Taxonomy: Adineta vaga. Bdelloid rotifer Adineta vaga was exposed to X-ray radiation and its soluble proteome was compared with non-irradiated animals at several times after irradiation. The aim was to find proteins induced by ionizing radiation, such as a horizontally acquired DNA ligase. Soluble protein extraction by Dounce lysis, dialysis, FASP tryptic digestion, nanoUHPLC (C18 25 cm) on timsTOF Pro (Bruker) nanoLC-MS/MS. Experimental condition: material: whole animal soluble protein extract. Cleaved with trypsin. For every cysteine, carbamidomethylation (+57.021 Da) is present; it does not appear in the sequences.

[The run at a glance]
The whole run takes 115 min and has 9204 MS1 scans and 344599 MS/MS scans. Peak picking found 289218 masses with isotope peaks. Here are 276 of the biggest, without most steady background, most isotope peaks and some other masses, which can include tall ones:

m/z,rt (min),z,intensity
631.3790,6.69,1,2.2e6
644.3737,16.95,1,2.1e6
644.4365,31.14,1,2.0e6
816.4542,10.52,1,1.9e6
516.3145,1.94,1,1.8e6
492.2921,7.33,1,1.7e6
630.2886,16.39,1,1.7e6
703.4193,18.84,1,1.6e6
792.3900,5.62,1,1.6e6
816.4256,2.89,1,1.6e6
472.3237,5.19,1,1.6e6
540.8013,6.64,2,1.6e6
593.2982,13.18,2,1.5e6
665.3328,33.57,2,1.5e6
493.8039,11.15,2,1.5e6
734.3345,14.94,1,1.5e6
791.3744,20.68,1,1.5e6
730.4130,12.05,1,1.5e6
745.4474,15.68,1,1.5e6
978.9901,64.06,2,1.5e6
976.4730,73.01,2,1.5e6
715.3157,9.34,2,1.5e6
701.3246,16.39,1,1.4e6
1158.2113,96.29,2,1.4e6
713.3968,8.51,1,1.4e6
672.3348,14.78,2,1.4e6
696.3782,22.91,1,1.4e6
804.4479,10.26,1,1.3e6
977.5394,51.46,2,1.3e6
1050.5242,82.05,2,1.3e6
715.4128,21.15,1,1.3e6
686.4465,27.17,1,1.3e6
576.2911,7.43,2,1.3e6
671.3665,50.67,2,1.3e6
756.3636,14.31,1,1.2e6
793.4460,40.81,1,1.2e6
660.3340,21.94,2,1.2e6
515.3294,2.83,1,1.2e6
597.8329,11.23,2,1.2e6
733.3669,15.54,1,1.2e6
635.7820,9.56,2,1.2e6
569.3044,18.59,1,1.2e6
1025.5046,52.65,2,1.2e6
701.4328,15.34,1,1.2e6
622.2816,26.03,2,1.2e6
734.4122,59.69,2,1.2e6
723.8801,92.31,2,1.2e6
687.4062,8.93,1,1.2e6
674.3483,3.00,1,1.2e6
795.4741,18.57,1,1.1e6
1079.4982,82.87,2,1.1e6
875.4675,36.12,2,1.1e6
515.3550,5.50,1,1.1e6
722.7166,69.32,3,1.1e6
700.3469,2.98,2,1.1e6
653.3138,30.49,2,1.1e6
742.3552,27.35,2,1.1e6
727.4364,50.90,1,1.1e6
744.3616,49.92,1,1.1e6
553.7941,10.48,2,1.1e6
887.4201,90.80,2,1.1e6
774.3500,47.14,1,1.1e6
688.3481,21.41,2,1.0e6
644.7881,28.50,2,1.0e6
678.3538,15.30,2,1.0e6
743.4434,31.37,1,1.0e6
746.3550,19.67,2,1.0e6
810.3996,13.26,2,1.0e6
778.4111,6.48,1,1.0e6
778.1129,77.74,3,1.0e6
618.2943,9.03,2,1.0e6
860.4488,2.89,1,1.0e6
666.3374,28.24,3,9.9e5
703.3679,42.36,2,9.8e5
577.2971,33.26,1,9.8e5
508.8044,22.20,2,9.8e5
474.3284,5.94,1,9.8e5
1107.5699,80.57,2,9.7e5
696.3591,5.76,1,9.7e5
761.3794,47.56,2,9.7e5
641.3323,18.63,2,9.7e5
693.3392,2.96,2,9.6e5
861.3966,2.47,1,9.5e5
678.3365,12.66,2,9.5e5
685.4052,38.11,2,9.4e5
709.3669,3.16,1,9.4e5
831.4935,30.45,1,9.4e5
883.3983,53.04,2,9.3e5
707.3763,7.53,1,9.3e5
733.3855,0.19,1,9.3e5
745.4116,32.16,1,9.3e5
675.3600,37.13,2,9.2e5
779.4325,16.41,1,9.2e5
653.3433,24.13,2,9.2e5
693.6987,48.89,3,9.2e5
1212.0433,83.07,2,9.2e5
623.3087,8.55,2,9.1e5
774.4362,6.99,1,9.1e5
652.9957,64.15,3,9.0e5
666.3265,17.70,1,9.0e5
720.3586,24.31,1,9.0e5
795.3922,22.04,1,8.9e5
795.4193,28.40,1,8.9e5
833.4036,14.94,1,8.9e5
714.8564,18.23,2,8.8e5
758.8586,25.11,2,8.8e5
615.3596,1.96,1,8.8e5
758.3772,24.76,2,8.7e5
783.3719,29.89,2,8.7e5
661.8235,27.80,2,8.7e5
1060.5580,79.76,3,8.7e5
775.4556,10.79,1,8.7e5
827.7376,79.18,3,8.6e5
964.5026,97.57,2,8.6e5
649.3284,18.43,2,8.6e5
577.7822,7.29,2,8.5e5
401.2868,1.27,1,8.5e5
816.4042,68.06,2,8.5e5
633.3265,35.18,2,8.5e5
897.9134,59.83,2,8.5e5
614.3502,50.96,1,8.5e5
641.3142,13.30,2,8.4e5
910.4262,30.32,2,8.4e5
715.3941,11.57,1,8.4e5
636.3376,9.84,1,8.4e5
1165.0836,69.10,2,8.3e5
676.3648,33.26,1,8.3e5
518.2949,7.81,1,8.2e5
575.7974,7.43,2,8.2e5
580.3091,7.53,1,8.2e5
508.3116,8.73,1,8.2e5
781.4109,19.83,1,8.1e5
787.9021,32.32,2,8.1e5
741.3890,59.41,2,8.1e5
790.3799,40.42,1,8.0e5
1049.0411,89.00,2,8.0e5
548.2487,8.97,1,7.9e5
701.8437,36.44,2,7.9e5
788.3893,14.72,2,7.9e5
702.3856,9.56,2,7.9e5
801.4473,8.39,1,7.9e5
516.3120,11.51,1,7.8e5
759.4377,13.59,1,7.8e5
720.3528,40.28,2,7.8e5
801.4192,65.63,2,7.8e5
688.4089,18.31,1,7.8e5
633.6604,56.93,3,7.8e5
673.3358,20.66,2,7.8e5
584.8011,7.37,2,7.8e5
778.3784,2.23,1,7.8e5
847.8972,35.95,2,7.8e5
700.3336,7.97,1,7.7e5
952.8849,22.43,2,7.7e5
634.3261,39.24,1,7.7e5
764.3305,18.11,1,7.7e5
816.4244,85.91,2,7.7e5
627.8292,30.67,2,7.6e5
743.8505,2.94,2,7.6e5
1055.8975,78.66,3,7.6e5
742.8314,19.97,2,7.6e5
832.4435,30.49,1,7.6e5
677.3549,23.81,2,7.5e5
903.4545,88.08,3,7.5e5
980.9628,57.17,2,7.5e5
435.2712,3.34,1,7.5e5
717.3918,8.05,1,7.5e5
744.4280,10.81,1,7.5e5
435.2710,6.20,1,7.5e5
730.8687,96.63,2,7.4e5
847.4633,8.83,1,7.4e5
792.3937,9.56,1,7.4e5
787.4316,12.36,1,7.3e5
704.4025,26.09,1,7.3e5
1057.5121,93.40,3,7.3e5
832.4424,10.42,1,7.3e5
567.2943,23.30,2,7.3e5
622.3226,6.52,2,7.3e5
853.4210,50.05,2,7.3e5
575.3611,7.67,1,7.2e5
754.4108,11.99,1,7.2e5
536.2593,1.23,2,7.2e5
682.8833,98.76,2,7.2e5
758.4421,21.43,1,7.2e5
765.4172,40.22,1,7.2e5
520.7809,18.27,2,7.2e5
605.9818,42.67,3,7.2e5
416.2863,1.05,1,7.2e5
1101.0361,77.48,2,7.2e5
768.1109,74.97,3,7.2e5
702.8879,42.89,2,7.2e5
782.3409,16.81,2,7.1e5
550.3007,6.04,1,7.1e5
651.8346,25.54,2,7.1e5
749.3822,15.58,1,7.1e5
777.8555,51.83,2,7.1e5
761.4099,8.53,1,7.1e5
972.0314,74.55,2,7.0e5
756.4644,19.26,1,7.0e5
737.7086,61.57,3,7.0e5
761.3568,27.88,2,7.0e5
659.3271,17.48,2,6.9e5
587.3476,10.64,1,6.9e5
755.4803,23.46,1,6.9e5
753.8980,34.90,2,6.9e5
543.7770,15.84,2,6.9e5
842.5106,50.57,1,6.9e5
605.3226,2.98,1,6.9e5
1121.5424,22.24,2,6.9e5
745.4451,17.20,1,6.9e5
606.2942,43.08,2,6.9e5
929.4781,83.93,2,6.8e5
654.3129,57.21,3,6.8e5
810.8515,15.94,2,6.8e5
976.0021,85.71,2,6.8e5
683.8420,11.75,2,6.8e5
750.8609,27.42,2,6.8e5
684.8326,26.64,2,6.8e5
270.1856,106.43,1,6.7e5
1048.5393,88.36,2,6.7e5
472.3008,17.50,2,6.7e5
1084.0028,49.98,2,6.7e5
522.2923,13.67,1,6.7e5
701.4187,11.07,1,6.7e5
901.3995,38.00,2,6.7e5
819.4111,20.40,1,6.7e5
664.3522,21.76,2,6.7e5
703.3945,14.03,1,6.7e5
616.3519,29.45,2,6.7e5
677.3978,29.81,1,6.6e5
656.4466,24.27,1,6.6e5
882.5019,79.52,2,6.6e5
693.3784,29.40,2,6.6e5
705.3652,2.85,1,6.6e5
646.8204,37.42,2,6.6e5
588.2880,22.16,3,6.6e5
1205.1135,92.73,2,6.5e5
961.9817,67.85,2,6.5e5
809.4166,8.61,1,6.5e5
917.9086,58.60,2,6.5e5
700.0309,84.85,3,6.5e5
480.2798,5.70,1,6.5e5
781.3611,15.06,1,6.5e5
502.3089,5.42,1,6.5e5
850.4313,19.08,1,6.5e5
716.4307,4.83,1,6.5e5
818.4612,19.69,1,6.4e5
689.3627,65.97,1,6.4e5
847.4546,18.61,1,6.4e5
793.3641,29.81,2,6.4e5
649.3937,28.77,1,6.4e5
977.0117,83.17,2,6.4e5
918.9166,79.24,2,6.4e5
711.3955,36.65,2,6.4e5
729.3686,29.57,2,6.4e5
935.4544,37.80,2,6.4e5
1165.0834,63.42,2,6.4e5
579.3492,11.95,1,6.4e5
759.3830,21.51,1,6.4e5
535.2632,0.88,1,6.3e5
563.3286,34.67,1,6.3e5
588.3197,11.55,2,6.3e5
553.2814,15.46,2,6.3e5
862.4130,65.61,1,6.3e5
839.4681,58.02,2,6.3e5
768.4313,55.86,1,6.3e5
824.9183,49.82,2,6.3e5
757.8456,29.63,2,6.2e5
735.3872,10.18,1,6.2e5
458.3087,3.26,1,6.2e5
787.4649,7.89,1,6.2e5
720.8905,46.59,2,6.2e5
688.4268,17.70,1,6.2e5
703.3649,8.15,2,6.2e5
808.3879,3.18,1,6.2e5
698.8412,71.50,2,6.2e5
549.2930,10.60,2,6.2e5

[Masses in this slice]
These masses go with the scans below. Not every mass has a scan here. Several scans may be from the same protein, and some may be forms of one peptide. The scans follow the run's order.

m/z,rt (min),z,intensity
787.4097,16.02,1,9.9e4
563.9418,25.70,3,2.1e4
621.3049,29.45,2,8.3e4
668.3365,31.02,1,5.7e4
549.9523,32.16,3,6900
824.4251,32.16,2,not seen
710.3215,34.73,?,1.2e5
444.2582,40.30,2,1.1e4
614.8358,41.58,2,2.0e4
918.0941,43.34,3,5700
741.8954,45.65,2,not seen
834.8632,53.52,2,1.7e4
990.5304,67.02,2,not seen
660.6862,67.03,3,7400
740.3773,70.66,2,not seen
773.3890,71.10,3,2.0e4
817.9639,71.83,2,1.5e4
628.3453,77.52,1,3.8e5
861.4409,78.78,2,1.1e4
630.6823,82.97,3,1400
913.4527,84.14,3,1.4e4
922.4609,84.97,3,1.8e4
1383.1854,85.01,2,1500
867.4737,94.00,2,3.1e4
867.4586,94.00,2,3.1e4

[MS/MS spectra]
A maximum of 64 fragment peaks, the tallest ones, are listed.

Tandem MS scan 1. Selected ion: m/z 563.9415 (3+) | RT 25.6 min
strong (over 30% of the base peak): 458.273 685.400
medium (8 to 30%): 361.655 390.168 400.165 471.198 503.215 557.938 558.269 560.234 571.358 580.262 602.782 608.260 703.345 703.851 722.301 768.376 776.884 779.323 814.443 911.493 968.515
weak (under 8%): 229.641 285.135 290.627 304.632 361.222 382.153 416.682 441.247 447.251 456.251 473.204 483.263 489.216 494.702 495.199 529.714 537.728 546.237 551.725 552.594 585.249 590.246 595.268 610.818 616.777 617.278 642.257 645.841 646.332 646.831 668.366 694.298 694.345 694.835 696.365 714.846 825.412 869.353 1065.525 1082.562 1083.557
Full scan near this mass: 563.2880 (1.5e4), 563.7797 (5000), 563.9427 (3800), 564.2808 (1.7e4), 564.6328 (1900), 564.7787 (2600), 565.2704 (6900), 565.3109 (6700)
Ions assigned:
361.222  y3
458.273  y4
229.641  y4^2+
571.358  y5
685.400  y6
814.443  y7
911.493  y8
456.251  y8^2+
968.515  y9
1082.562  y10
645.841  y12^2+
703.345  y13^2+
776.884  y14^2+
285.135  b2
400.165  b3
471.198  b4
608.260  b5
304.632  b5^2+
722.301  b6
361.655  b6^2+
779.323  b7
390.168  b7^2+
503.215  b9^2+
560.234  b10^2+
616.777  b11^2+
714.846  b13^2+
441.247  y4-17
668.366  y6-17
447.251  y8-18^2+
1065.525  y10-17
694.345  y13-18^2+
694.835  y13-17^2+
768.376  y14-17^2+
382.153  b3-18
590.246  b5-18
494.702  b9-17^2+
551.725  b10-17^2+
580.262  a5
557.938  parent-18^3+
558.269  parent-17^3+
703.851  y13^2+ isotope
1083.557  y10 isotope
Interpretation: HFDAHNGPENIPVSR 99%

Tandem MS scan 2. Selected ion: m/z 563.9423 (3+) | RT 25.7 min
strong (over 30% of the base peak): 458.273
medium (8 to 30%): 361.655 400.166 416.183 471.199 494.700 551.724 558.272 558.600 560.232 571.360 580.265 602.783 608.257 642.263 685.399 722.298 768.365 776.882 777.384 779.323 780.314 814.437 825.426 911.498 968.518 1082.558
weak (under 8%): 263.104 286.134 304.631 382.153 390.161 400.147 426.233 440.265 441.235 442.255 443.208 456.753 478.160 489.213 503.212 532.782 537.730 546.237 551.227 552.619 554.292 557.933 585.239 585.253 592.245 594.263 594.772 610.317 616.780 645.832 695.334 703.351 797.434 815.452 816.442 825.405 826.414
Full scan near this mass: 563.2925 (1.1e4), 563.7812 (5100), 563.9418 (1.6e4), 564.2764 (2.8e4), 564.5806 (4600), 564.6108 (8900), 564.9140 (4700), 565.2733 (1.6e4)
The same precursor as scan 1 and at about the same time. The peaks in common include that scan's y6, y7, y8, y9, y10, y12^2+, y13^2+ and y14^2+.
Ions assigned:
458.273  y4
571.360  y5
685.399  y6
814.437  y7
911.498  y8
968.518  y9
1082.558  y10
610.317  y11^2+
645.832  y12^2+
703.351  y13^2+
776.882  y14^2+
400.166  b3
471.199  b4
608.257  b5
304.631  b5^2+
722.298  b6
361.655  b6^2+
779.323  b7
390.161  b7^2+
503.212  b9^2+
560.232  b10^2+
616.780  b11^2+
440.265  y4-18
532.782  y10-18^2+
768.365  y14-17^2+
382.153  b3-18
494.700  b9-17^2+
551.227  b10-18^2+
551.724  b10-17^2+
580.265  a5
557.933  parent-18^3+
558.272  parent-17^3+
263.104  internal-FD
Interpretation: HFDAHNGPENIPVSR 99%

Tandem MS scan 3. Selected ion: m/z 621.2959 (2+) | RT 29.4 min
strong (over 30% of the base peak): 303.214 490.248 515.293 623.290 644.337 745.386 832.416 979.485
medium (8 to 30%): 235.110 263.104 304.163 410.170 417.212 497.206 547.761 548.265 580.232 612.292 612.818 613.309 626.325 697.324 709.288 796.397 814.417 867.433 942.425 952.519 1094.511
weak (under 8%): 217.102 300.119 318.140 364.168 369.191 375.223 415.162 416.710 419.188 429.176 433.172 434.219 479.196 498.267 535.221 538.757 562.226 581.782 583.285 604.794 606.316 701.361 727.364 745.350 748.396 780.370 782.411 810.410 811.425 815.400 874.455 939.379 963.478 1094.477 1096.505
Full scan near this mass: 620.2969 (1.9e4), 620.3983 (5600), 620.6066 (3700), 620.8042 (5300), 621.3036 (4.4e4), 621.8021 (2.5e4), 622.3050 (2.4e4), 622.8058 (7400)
Ions assigned:
303.214  y2
515.293  y4
644.337  y5
745.386  y6
979.485  y8
490.248  y8^2+
1094.511  y9
547.761  y9^2+
263.104  b2
497.206  b4
939.379  b8
498.267  y4-17
626.325  y5-18
727.364  y6-18
538.757  y9-18^2+
479.196  b4-18
580.232  b5-18
709.288  b6-18
235.110  a2
612.292  parent-18^2+
548.265  y9^2+ isotope
Interpretation: FDYATEPN[Deamidated]KR 99%

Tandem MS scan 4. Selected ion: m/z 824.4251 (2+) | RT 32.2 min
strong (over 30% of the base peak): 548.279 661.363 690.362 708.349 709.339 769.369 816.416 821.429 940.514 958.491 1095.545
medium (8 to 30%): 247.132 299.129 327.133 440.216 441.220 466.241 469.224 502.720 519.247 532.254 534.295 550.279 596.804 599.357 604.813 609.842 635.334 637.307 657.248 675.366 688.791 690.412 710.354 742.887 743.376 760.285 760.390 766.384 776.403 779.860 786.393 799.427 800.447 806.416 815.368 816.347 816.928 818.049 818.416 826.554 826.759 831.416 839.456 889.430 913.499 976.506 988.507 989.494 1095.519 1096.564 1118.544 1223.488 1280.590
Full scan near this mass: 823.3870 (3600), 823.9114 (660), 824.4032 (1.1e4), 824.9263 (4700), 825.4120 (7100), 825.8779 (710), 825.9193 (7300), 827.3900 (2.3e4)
Ions assigned:
637.307  y5
708.349  y6
821.429  y7
958.491  y8
1095.545  y9
548.279  y9^2+
604.813  y10^2+
661.363  y11^2+
742.887  y12^2+
327.133  b2
440.216  b3
690.362  b5
940.514  b7
Interpretation: YYLIHHLAYANNR 99%

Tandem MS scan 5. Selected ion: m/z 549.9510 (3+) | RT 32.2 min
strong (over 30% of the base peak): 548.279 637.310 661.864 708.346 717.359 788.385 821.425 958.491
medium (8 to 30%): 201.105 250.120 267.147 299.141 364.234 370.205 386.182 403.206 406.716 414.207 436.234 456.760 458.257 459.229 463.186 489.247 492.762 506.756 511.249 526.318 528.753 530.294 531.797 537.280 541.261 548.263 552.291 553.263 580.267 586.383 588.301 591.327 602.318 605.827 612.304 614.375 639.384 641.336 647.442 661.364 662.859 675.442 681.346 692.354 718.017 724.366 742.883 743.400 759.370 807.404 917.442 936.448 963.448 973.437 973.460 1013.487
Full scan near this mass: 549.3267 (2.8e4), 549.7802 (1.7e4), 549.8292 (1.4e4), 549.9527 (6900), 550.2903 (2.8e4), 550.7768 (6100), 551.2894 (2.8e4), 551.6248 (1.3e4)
Same neutral mass as scan 4, at another charge and at about the same time. Shared peaks include that scan's y5, y6, y7, y8, y9^2+ and y11^2+.
Ions assigned:
403.206  y3
637.310  y5
708.346  y6
821.425  y7
958.491  y8
548.279  y9^2+
661.364  y11^2+
386.182  y3-17
299.141  a2
364.234  internal-LIH
Interpretation: YYLIHHLAYANNR 99%

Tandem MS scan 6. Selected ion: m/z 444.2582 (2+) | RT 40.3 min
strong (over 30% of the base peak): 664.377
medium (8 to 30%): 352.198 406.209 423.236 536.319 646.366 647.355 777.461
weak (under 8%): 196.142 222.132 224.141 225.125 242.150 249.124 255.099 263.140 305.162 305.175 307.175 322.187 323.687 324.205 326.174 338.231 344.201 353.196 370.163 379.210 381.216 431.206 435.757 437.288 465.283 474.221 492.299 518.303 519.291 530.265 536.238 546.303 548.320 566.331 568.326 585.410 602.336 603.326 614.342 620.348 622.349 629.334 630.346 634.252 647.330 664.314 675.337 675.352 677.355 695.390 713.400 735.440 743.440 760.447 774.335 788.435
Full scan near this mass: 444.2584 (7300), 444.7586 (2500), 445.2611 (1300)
Ions assigned:
322.187  y2
423.236  y3
536.319  y4
352.198  b3
465.283  b4
566.331  b5
713.400  b6
305.162  y2-17
406.209  y3-17
519.291  y4-17
620.348  y5-17
224.141  b4-18^2+
548.320  b5-18
695.390  b6-18
324.205  a3
437.288  a4
Interpretation: LHTLTFR 15%; else IHTITFR 15%; else IHTLTFR 15%
I/L variants: identical fragment masses.

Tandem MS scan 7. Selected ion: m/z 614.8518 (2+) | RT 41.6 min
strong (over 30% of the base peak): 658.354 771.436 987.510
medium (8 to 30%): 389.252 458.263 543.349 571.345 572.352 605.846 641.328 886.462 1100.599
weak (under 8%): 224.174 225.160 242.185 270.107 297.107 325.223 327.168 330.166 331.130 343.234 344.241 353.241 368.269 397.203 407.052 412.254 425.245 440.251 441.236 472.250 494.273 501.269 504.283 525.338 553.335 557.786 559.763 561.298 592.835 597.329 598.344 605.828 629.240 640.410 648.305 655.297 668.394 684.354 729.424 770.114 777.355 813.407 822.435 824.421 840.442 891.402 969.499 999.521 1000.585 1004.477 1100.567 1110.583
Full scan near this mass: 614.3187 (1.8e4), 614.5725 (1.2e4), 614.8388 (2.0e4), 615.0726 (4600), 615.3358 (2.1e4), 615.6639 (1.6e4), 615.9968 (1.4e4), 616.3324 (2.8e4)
Ions assigned: -
Interpretation: no confident match

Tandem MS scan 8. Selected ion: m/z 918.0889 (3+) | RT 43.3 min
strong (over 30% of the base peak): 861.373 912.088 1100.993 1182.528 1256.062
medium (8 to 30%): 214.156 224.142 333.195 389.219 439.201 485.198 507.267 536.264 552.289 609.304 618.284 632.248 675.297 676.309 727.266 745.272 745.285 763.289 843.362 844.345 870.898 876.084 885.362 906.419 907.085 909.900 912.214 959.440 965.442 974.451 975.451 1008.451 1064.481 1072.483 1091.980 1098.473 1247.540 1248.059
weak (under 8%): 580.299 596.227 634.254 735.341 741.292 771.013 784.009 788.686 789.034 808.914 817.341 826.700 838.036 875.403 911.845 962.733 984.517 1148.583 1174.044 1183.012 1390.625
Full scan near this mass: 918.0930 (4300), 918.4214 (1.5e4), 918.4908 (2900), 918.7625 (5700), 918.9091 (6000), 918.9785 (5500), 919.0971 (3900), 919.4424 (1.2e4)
Ions assigned: -
Interpretation: no peptide assigned

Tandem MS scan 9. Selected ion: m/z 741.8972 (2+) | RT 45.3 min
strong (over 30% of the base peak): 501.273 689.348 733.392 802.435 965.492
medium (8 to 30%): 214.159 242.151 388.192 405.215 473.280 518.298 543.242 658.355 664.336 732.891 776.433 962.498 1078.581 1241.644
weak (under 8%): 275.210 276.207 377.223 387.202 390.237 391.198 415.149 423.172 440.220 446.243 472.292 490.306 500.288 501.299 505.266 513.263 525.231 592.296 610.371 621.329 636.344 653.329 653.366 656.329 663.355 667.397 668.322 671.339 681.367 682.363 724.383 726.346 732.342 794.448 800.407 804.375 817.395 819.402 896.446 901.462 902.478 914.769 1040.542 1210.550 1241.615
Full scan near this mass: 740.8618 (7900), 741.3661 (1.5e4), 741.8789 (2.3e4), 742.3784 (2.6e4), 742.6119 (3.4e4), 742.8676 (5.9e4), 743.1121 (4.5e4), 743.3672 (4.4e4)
Ions assigned:
275.210  y2
390.237  y3
505.266  y4
592.296  y5
689.348  y6
802.435  y7
965.492  y8
1078.581  y9
1241.644  y10
621.329  y10^2+
242.151  b2
405.215  b3
518.298  b4
681.367  b5
794.448  b6
671.339  y6-18
387.202  b3-18
388.192  b3-17
500.288  b4-18
501.273  b4-17
663.355  b5-18
664.336  b5-17
776.433  b6-18
214.159  a2
377.223  a3
490.306  a4
653.366  a5
732.891  parent-18^2+
733.392  parent-17^2+
415.149  internal-PSDD
440.220  internal-YIY
543.242  internal-PSDDK
Interpretation: QIYIYIPSDDKK 99%

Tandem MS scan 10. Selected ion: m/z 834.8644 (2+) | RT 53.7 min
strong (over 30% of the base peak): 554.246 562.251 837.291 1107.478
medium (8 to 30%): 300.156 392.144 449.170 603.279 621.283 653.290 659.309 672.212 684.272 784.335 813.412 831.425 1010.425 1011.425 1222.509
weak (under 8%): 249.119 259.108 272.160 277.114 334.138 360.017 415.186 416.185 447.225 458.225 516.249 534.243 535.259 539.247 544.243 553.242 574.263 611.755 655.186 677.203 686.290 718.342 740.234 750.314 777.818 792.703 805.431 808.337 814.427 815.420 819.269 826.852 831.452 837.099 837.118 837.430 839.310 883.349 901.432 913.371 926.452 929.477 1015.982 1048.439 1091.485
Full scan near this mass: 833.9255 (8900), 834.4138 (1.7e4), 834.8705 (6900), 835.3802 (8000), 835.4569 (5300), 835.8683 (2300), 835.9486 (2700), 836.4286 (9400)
Ions assigned:
539.247  y4
653.290  y5
784.335  y6
913.371  y7
1010.425  y8
1107.478  y9
554.246  y9^2+
1222.509  y10
611.755  y10^2+
300.156  b3
447.225  b4
562.251  b5
659.309  b6
544.243  b5-18
272.160  a3
334.138  internal-GEF
392.144  internal-EFD
449.170  internal-GEFD
1011.425  y8 isotope
Interpretation: LGEFDPPEMNDYNK 99%

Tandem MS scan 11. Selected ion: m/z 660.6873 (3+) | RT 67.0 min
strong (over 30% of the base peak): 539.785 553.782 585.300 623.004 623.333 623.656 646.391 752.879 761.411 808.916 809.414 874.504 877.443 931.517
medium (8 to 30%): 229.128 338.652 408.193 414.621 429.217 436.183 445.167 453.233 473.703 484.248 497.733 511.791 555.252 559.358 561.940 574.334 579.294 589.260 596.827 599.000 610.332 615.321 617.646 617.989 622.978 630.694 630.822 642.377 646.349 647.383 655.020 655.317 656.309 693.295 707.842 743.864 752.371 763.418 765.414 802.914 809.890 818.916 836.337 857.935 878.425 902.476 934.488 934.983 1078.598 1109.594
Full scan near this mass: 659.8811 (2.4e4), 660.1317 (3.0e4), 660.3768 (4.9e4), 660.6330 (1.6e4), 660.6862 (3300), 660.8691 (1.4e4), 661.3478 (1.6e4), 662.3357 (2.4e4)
Ions assigned:
559.358  y5
646.391  y6
761.411  y7
874.504  y8
931.517  y9
1078.598  y10
752.371  y13^2+
808.916  y14^2+
877.443  y15^2+
585.300  y15^3+
765.414  b6
902.476  b7
553.782  b9^2+
610.332  b10^2+
229.128  y2-17
743.864  y13-17^2+
802.914  b14-17^2+
655.020  parent-17^3+
445.167  internal-CHF
752.879  y13^2+ isotope
809.414  y14^2+ isotope
Interpretation: ILHLQCHFGLDSLSLAR 99%

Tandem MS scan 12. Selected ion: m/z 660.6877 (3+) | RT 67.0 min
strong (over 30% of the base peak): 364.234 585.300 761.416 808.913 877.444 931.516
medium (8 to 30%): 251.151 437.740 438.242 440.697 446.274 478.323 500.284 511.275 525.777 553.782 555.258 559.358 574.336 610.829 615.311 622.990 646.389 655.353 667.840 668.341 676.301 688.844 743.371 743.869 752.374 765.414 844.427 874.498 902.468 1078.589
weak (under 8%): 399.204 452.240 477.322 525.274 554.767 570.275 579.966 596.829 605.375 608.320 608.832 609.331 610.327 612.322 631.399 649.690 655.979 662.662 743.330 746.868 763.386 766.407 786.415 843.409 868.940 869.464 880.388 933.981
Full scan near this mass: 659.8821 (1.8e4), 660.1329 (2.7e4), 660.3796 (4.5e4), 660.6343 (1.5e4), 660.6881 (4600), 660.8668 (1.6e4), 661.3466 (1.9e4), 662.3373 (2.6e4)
Same precursor as scan 11 and at about the same time. Recurring here: scan 11's y7, y8, y9, y10, y13^2+, y14^2+, y15^2+ and y15^3+.
Ions assigned:
446.274  y4
559.358  y5
646.389  y6
761.416  y7
874.498  y8
931.516  y9
1078.589  y10
608.320  y11^2+
752.374  y13^2+
808.913  y14^2+
877.444  y15^2+
585.300  y15^3+
933.981  y16^2+
622.990  y16^3+
364.234  b3
477.322  b4
605.375  b5
765.414  b6
902.468  b7
525.274  b8^2+
553.782  b9^2+
610.327  b10^2+
667.840  b11^2+
743.371  y13-18^2+
743.869  y13-17^2+
868.940  y15-17^2+
251.151  internal-LH
668.341  b11^2+ isotope
Interpretation: ILHLQCHFGLDSLSLAR 99%

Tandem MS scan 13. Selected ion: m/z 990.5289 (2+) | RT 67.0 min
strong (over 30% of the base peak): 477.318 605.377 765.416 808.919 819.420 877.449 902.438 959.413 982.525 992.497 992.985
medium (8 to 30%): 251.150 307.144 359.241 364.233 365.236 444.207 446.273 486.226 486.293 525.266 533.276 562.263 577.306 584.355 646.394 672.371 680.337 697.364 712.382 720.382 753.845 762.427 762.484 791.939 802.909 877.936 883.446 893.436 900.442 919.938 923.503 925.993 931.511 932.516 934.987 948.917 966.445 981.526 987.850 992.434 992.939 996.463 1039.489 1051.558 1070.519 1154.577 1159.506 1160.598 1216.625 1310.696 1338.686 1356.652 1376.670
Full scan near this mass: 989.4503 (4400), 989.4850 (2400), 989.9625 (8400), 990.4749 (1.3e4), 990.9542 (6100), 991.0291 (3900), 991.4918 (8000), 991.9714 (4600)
The same neutral mass as scan 12, at another charge and at about the same time. Shared peaks include that scan's b5, b6, b8^2+, y4, y6, y9, y14^2+ and y15^2+.
Ions assigned:
359.241  y3
446.273  y4
646.394  y6
931.511  y9
808.919  y14^2+
877.449  y15^2+
364.233  b3
477.318  b4
605.377  b5
765.416  b6
525.266  b8^2+
802.909  b14-17^2+
981.526  parent-18^2+
932.516  y9 isotope
Interpretation: ILHLQCHFGLDSLSLAR 99%

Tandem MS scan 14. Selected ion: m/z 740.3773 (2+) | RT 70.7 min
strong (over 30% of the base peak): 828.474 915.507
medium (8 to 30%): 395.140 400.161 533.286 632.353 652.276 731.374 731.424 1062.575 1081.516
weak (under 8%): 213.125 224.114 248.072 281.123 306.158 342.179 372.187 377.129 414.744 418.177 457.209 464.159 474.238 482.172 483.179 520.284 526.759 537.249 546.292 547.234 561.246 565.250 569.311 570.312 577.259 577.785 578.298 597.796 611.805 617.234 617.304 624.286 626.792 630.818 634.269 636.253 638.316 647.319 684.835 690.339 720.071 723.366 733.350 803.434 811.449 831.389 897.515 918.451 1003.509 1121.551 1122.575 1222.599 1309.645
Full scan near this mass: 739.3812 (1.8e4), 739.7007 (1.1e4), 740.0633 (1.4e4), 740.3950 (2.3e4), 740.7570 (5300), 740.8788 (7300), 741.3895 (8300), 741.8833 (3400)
Ions assigned:
306.158  y2
533.286  y4
632.353  y5
731.424  y6
828.474  y7
414.744  y7^2+
915.507  y8
1062.575  y9
1222.599  y10
611.805  y10^2+
1309.645  y11
418.177  b4
565.250  b5
652.276  b6
811.449  y7-17
400.161  b4-18
547.234  b5-18
634.269  b6-18
537.249  a5
731.374  parent-18^2+
248.072  internal-SC
377.129  internal-SCF-18
395.140  internal-SCF
482.172  internal-SCFS
Interpretation: GLSCFSPVVNIMR 99%

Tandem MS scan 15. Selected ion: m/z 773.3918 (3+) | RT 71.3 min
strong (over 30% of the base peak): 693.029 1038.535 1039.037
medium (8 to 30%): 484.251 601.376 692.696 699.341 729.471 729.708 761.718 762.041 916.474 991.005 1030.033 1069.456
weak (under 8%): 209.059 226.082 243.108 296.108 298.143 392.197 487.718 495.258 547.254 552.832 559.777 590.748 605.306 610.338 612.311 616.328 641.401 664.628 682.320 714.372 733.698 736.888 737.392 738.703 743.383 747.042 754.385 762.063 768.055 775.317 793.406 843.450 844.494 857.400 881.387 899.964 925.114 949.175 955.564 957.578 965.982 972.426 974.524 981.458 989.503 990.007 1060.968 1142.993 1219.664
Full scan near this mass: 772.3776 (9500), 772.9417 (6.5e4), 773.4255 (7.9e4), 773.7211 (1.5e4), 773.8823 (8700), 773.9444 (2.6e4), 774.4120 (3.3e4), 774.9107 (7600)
Ions assigned:
601.376  y5
729.471  y6
844.494  y7
957.578  y8
552.832  y9^2+
1219.664  y10
610.338  y10^2+
793.406  y13^2+
916.474  y15^2+
990.007  y16^2+
1038.535  y17^2+
692.696  y17^3+
243.108  b2
226.082  b2-17
392.197  internal-PFF
605.306  internal-PFFVN
693.029  y17^3+ isotope
1039.037  y17^2+ isotope
Interpretation: NQPFFVNHDDFLDKPILMK 99%

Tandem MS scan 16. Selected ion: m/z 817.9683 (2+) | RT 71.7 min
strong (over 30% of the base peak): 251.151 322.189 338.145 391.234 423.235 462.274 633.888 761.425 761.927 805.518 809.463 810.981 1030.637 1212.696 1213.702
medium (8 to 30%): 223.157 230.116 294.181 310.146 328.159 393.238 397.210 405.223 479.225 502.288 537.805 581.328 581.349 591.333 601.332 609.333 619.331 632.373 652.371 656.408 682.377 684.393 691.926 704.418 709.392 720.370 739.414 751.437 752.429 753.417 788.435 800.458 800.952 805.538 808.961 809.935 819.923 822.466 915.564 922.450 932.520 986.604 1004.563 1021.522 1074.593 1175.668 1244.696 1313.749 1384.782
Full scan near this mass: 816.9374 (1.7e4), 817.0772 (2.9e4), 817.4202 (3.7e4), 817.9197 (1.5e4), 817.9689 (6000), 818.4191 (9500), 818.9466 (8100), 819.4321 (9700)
Ions assigned:
294.181  y2
391.234  y3
462.274  y4
632.373  y6
915.564  y9
986.604  y10
1212.696  y12
1313.749  y13
1384.782  y14
761.425  y15^2+
251.151  b2
322.189  b3
423.235  b4
720.370  b7
932.520  b9
502.288  b10^2+
1074.593  b11
537.805  b11^2+
1244.696  b13
684.393  y14-17^2+
752.429  y15-18^2+
405.223  b4-18
223.157  a2
808.961  parent-18^2+
809.463  parent-17^2+
397.210  internal-PEAV
581.328  internal-PEAVLA
761.927  y15^2+ isotope
1213.702  y12 isotope
Interpretation: LHATPEAVLAAVAPFK 99%

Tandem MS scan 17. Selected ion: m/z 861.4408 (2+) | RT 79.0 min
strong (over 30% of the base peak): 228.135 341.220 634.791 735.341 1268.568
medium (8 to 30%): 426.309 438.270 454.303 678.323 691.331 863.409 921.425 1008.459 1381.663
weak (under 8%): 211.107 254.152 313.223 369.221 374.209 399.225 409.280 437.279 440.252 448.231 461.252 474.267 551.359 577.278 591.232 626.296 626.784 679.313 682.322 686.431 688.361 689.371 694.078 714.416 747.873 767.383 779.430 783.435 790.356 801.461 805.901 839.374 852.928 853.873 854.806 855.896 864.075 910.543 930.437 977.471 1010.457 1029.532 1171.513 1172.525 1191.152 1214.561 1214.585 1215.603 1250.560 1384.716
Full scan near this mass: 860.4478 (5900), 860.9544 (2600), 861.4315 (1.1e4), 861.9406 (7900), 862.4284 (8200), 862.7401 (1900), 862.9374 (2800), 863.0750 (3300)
Ions assigned:
448.231  y3
577.278  y4
678.323  y5
735.341  y6
921.425  y7
1008.459  y8
1171.513  y9
1268.568  y10
634.791  y10^2+
1381.663  y11
691.331  y11^2+
747.873  y12^2+
228.135  b2
341.220  b3
454.303  b4
551.359  b5
714.416  b6
801.461  b7
1250.560  y10-18
682.322  y11-18^2+
211.107  b2-17
437.279  b4-17
783.435  b7-18
313.223  a3
426.309  a4
852.928  parent-17^2+
374.209  internal-LPY
438.270  internal-NILP
1172.525  y9 isotope
Interpretation: LNILPYSWGTECLR 99%

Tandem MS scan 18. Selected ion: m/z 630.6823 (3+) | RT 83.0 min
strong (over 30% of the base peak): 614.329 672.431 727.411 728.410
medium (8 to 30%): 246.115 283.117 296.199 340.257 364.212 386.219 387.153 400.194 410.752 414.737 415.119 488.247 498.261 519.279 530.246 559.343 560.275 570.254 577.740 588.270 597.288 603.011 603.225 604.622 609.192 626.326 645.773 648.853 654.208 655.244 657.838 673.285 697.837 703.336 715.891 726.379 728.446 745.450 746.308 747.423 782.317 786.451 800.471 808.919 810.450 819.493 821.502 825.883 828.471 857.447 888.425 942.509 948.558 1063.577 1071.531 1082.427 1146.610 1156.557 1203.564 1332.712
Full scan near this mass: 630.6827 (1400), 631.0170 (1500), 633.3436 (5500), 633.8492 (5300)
Ions assigned: -
Interpretation: not identified

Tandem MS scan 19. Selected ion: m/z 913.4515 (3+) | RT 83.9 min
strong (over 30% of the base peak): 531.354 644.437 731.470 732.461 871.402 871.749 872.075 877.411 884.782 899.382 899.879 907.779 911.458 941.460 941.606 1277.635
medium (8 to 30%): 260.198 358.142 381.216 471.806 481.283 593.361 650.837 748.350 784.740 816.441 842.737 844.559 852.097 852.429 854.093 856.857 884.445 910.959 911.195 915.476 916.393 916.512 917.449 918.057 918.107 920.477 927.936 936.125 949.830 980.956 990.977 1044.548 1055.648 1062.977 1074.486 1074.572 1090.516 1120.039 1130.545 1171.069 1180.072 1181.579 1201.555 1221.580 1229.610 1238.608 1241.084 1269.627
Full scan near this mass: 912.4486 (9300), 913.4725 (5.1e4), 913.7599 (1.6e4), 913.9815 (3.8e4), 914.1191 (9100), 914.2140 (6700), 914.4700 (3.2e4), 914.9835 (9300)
Ions assigned: -
Interpretation: none found

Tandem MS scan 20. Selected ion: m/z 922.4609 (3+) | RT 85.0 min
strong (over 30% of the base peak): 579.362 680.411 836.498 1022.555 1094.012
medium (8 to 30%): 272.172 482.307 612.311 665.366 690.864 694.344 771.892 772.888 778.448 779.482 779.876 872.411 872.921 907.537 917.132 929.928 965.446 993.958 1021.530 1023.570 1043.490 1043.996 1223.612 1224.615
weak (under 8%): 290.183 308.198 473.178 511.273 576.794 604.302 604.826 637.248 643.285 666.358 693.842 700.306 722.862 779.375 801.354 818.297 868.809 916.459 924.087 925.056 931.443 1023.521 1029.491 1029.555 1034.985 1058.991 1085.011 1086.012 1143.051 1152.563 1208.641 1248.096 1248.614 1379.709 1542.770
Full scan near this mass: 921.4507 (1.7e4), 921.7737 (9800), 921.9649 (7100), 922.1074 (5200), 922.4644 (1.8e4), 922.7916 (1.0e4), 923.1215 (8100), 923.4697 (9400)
Ions assigned:
272.172  y2
482.307  y4
579.362  y5
290.183  y5^2+
680.411  y6
779.482  y7
836.498  y8
907.537  y9
1022.555  y10
1208.641  y11
604.826  y11^2+
1379.709  y14
1542.770  y15
771.892  y15^2+
872.921  y17^2+
665.366  b6
778.448  b7
1021.530  b9
511.273  b9^2+
1152.563  b10
576.794  b10^2+
1223.612  b11
612.311  b11^2+
693.842  b12^2+
779.375  b15^2+
872.411  b16^2+
929.928  b17^2+
965.446  b18^2+
993.958  b19^2+
1043.490  b20^2+
1094.012  b21^2+
1034.985  b20-17^2+
1085.011  b21-18^2+
916.459  parent-18^3+
308.198  internal-PPI
779.876  b15^2+ isotope
1043.996  b20^2+ isotope
1224.615  b11 isotope
Interpretation: LTAHEIIDQMAYGGGWDAGVTPPIPR 99%

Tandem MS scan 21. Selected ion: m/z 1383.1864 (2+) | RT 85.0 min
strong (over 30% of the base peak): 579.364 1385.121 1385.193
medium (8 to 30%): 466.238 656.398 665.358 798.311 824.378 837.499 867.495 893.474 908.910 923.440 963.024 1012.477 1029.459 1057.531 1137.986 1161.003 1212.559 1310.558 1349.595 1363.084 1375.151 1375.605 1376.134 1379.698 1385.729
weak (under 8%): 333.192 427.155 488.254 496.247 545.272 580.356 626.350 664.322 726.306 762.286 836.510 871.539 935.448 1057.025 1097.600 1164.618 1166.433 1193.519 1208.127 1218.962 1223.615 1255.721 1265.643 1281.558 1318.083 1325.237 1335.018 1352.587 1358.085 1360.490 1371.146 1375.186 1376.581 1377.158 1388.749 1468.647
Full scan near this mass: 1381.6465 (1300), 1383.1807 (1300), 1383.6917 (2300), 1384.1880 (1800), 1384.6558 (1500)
Same neutral mass as scan 20, at another charge and at about the same time. The peaks in common include that scan's b6, b11, y5, y8 and y14.
Ions assigned:
579.364  y5
836.510  y8
1265.643  y12
1379.698  y14
665.358  b6
893.474  b8
1223.615  b11
Interpretation: LTAHEIIDQMAYGGGWDAGVTPPIPR 90%

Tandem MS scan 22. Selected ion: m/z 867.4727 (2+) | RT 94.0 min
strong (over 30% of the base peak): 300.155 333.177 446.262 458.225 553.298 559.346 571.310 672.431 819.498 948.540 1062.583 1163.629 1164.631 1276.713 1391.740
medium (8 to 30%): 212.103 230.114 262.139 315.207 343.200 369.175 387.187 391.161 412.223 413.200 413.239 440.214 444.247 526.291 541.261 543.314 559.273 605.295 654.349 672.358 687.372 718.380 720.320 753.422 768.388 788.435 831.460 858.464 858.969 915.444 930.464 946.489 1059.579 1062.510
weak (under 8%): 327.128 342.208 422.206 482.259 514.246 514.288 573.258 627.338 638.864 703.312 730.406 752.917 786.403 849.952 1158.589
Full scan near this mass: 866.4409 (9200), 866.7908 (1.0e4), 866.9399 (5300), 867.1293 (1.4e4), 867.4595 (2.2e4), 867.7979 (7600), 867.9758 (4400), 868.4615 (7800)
Ions assigned: -
Interpretation: none found

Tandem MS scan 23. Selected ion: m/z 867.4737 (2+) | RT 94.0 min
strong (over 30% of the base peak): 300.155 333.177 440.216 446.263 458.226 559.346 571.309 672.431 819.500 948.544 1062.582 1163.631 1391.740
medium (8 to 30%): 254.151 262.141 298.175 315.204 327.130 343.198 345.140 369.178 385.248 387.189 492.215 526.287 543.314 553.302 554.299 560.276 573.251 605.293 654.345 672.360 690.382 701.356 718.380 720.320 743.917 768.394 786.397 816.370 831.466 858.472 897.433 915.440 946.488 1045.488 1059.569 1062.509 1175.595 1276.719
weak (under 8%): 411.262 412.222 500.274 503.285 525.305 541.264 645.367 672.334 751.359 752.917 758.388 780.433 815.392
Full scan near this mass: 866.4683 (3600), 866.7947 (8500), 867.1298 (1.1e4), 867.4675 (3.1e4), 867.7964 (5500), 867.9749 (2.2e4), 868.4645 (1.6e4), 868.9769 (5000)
Ions assigned: -
Interpretation: no peptide assigned

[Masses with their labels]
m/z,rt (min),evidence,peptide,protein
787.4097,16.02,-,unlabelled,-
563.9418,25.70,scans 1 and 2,HFDAHNGPENIPVSR,a variant or close relative of Fibronectin type III-like domain-containing protein (A0A814E1X2)
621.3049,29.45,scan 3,FDYATEPN[Deamidated]KR,"Probable D-lactate dehydrogenase, mitochondrial (A0A813WDS7)"
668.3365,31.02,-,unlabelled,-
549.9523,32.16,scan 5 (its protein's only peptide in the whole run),YYLIHHLAYANNR,U-box domain-containing protein (A0A815K305) (rests on one peptide)
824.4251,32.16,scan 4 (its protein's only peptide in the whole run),YYLIHHLAYANNR,U-box domain-containing protein (A0A815K305) (rests on one peptide)
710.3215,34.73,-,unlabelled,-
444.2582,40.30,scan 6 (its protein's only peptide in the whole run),LHTLTFR (only a guess),"Uncharacterized protein (A0A816HA53), if the peptide is right (rests on one peptide)"
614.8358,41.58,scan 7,unlabelled,-
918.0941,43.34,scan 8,unlabelled,-
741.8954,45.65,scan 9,QIYIYIPSDDKK,tRNA (guanine-N(7)-)-methyltransferase non-catalytic subunit (A0A815F2M5)
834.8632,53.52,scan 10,LGEFDPPEMNDYNK,Fibronectin type III-like domain-containing protein (A0A814E1X2)
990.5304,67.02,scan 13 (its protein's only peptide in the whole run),ILHLQCHFGLDSLSLAR,Methyltransferase domain-containing protein (A0A815EQA7) (rests on one peptide)
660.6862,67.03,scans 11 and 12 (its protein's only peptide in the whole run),ILHLQCHFGLDSLSLAR,Methyltransferase domain-containing protein (A0A815EQA7) (rests on one peptide)
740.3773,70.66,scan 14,GLSCFSPVVNIMR,Fibronectin type III-like domain-containing protein (A0A814E1X2)
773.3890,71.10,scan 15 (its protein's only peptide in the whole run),NQPFFVNHDDFLDKPILMK,Transmembrane protein 70 (A0A814V8N3) (rests on one peptide)
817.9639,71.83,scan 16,LHATPEAVLAAVAPFK,"Probable D-lactate dehydrogenase, mitochondrial (A0A813WDS7)"
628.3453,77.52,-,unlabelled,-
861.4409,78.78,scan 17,LNILPYSWGTECLR,Fibronectin type III-like domain-containing protein (A0A814E1X2)
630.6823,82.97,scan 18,unlabelled,-
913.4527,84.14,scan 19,unlabelled,-
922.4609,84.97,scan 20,LTAHEIIDQMAYGGGWDAGVTPPIPR,Fibronectin type III-like domain-containing protein (A0A814E1X2)
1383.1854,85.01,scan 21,LTAHEIIDQMAYGGGWDAGVTPPIPR,Fibronectin type III-like domain-containing protein (A0A814E1X2)
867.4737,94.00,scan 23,unlabelled,-
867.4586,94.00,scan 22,unlabelled,-

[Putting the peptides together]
- Scans 1, 2, 10, 14, 17, 20 and 21: 5 peptides of Fibronectin type III-like domain-containing protein (EDS130_LOCUS12892, A0A814E1X2, Adineta ricciae) or of its close relatives.
- Scans 3 and 16: 2 peptides of Probable D-lactate dehydrogenase, mitochondrial (IZO911_LOCUS10058, A0A813WDS7, Adineta steineri). These scans cover residues 233-248 and 325-334 of its 826 residues.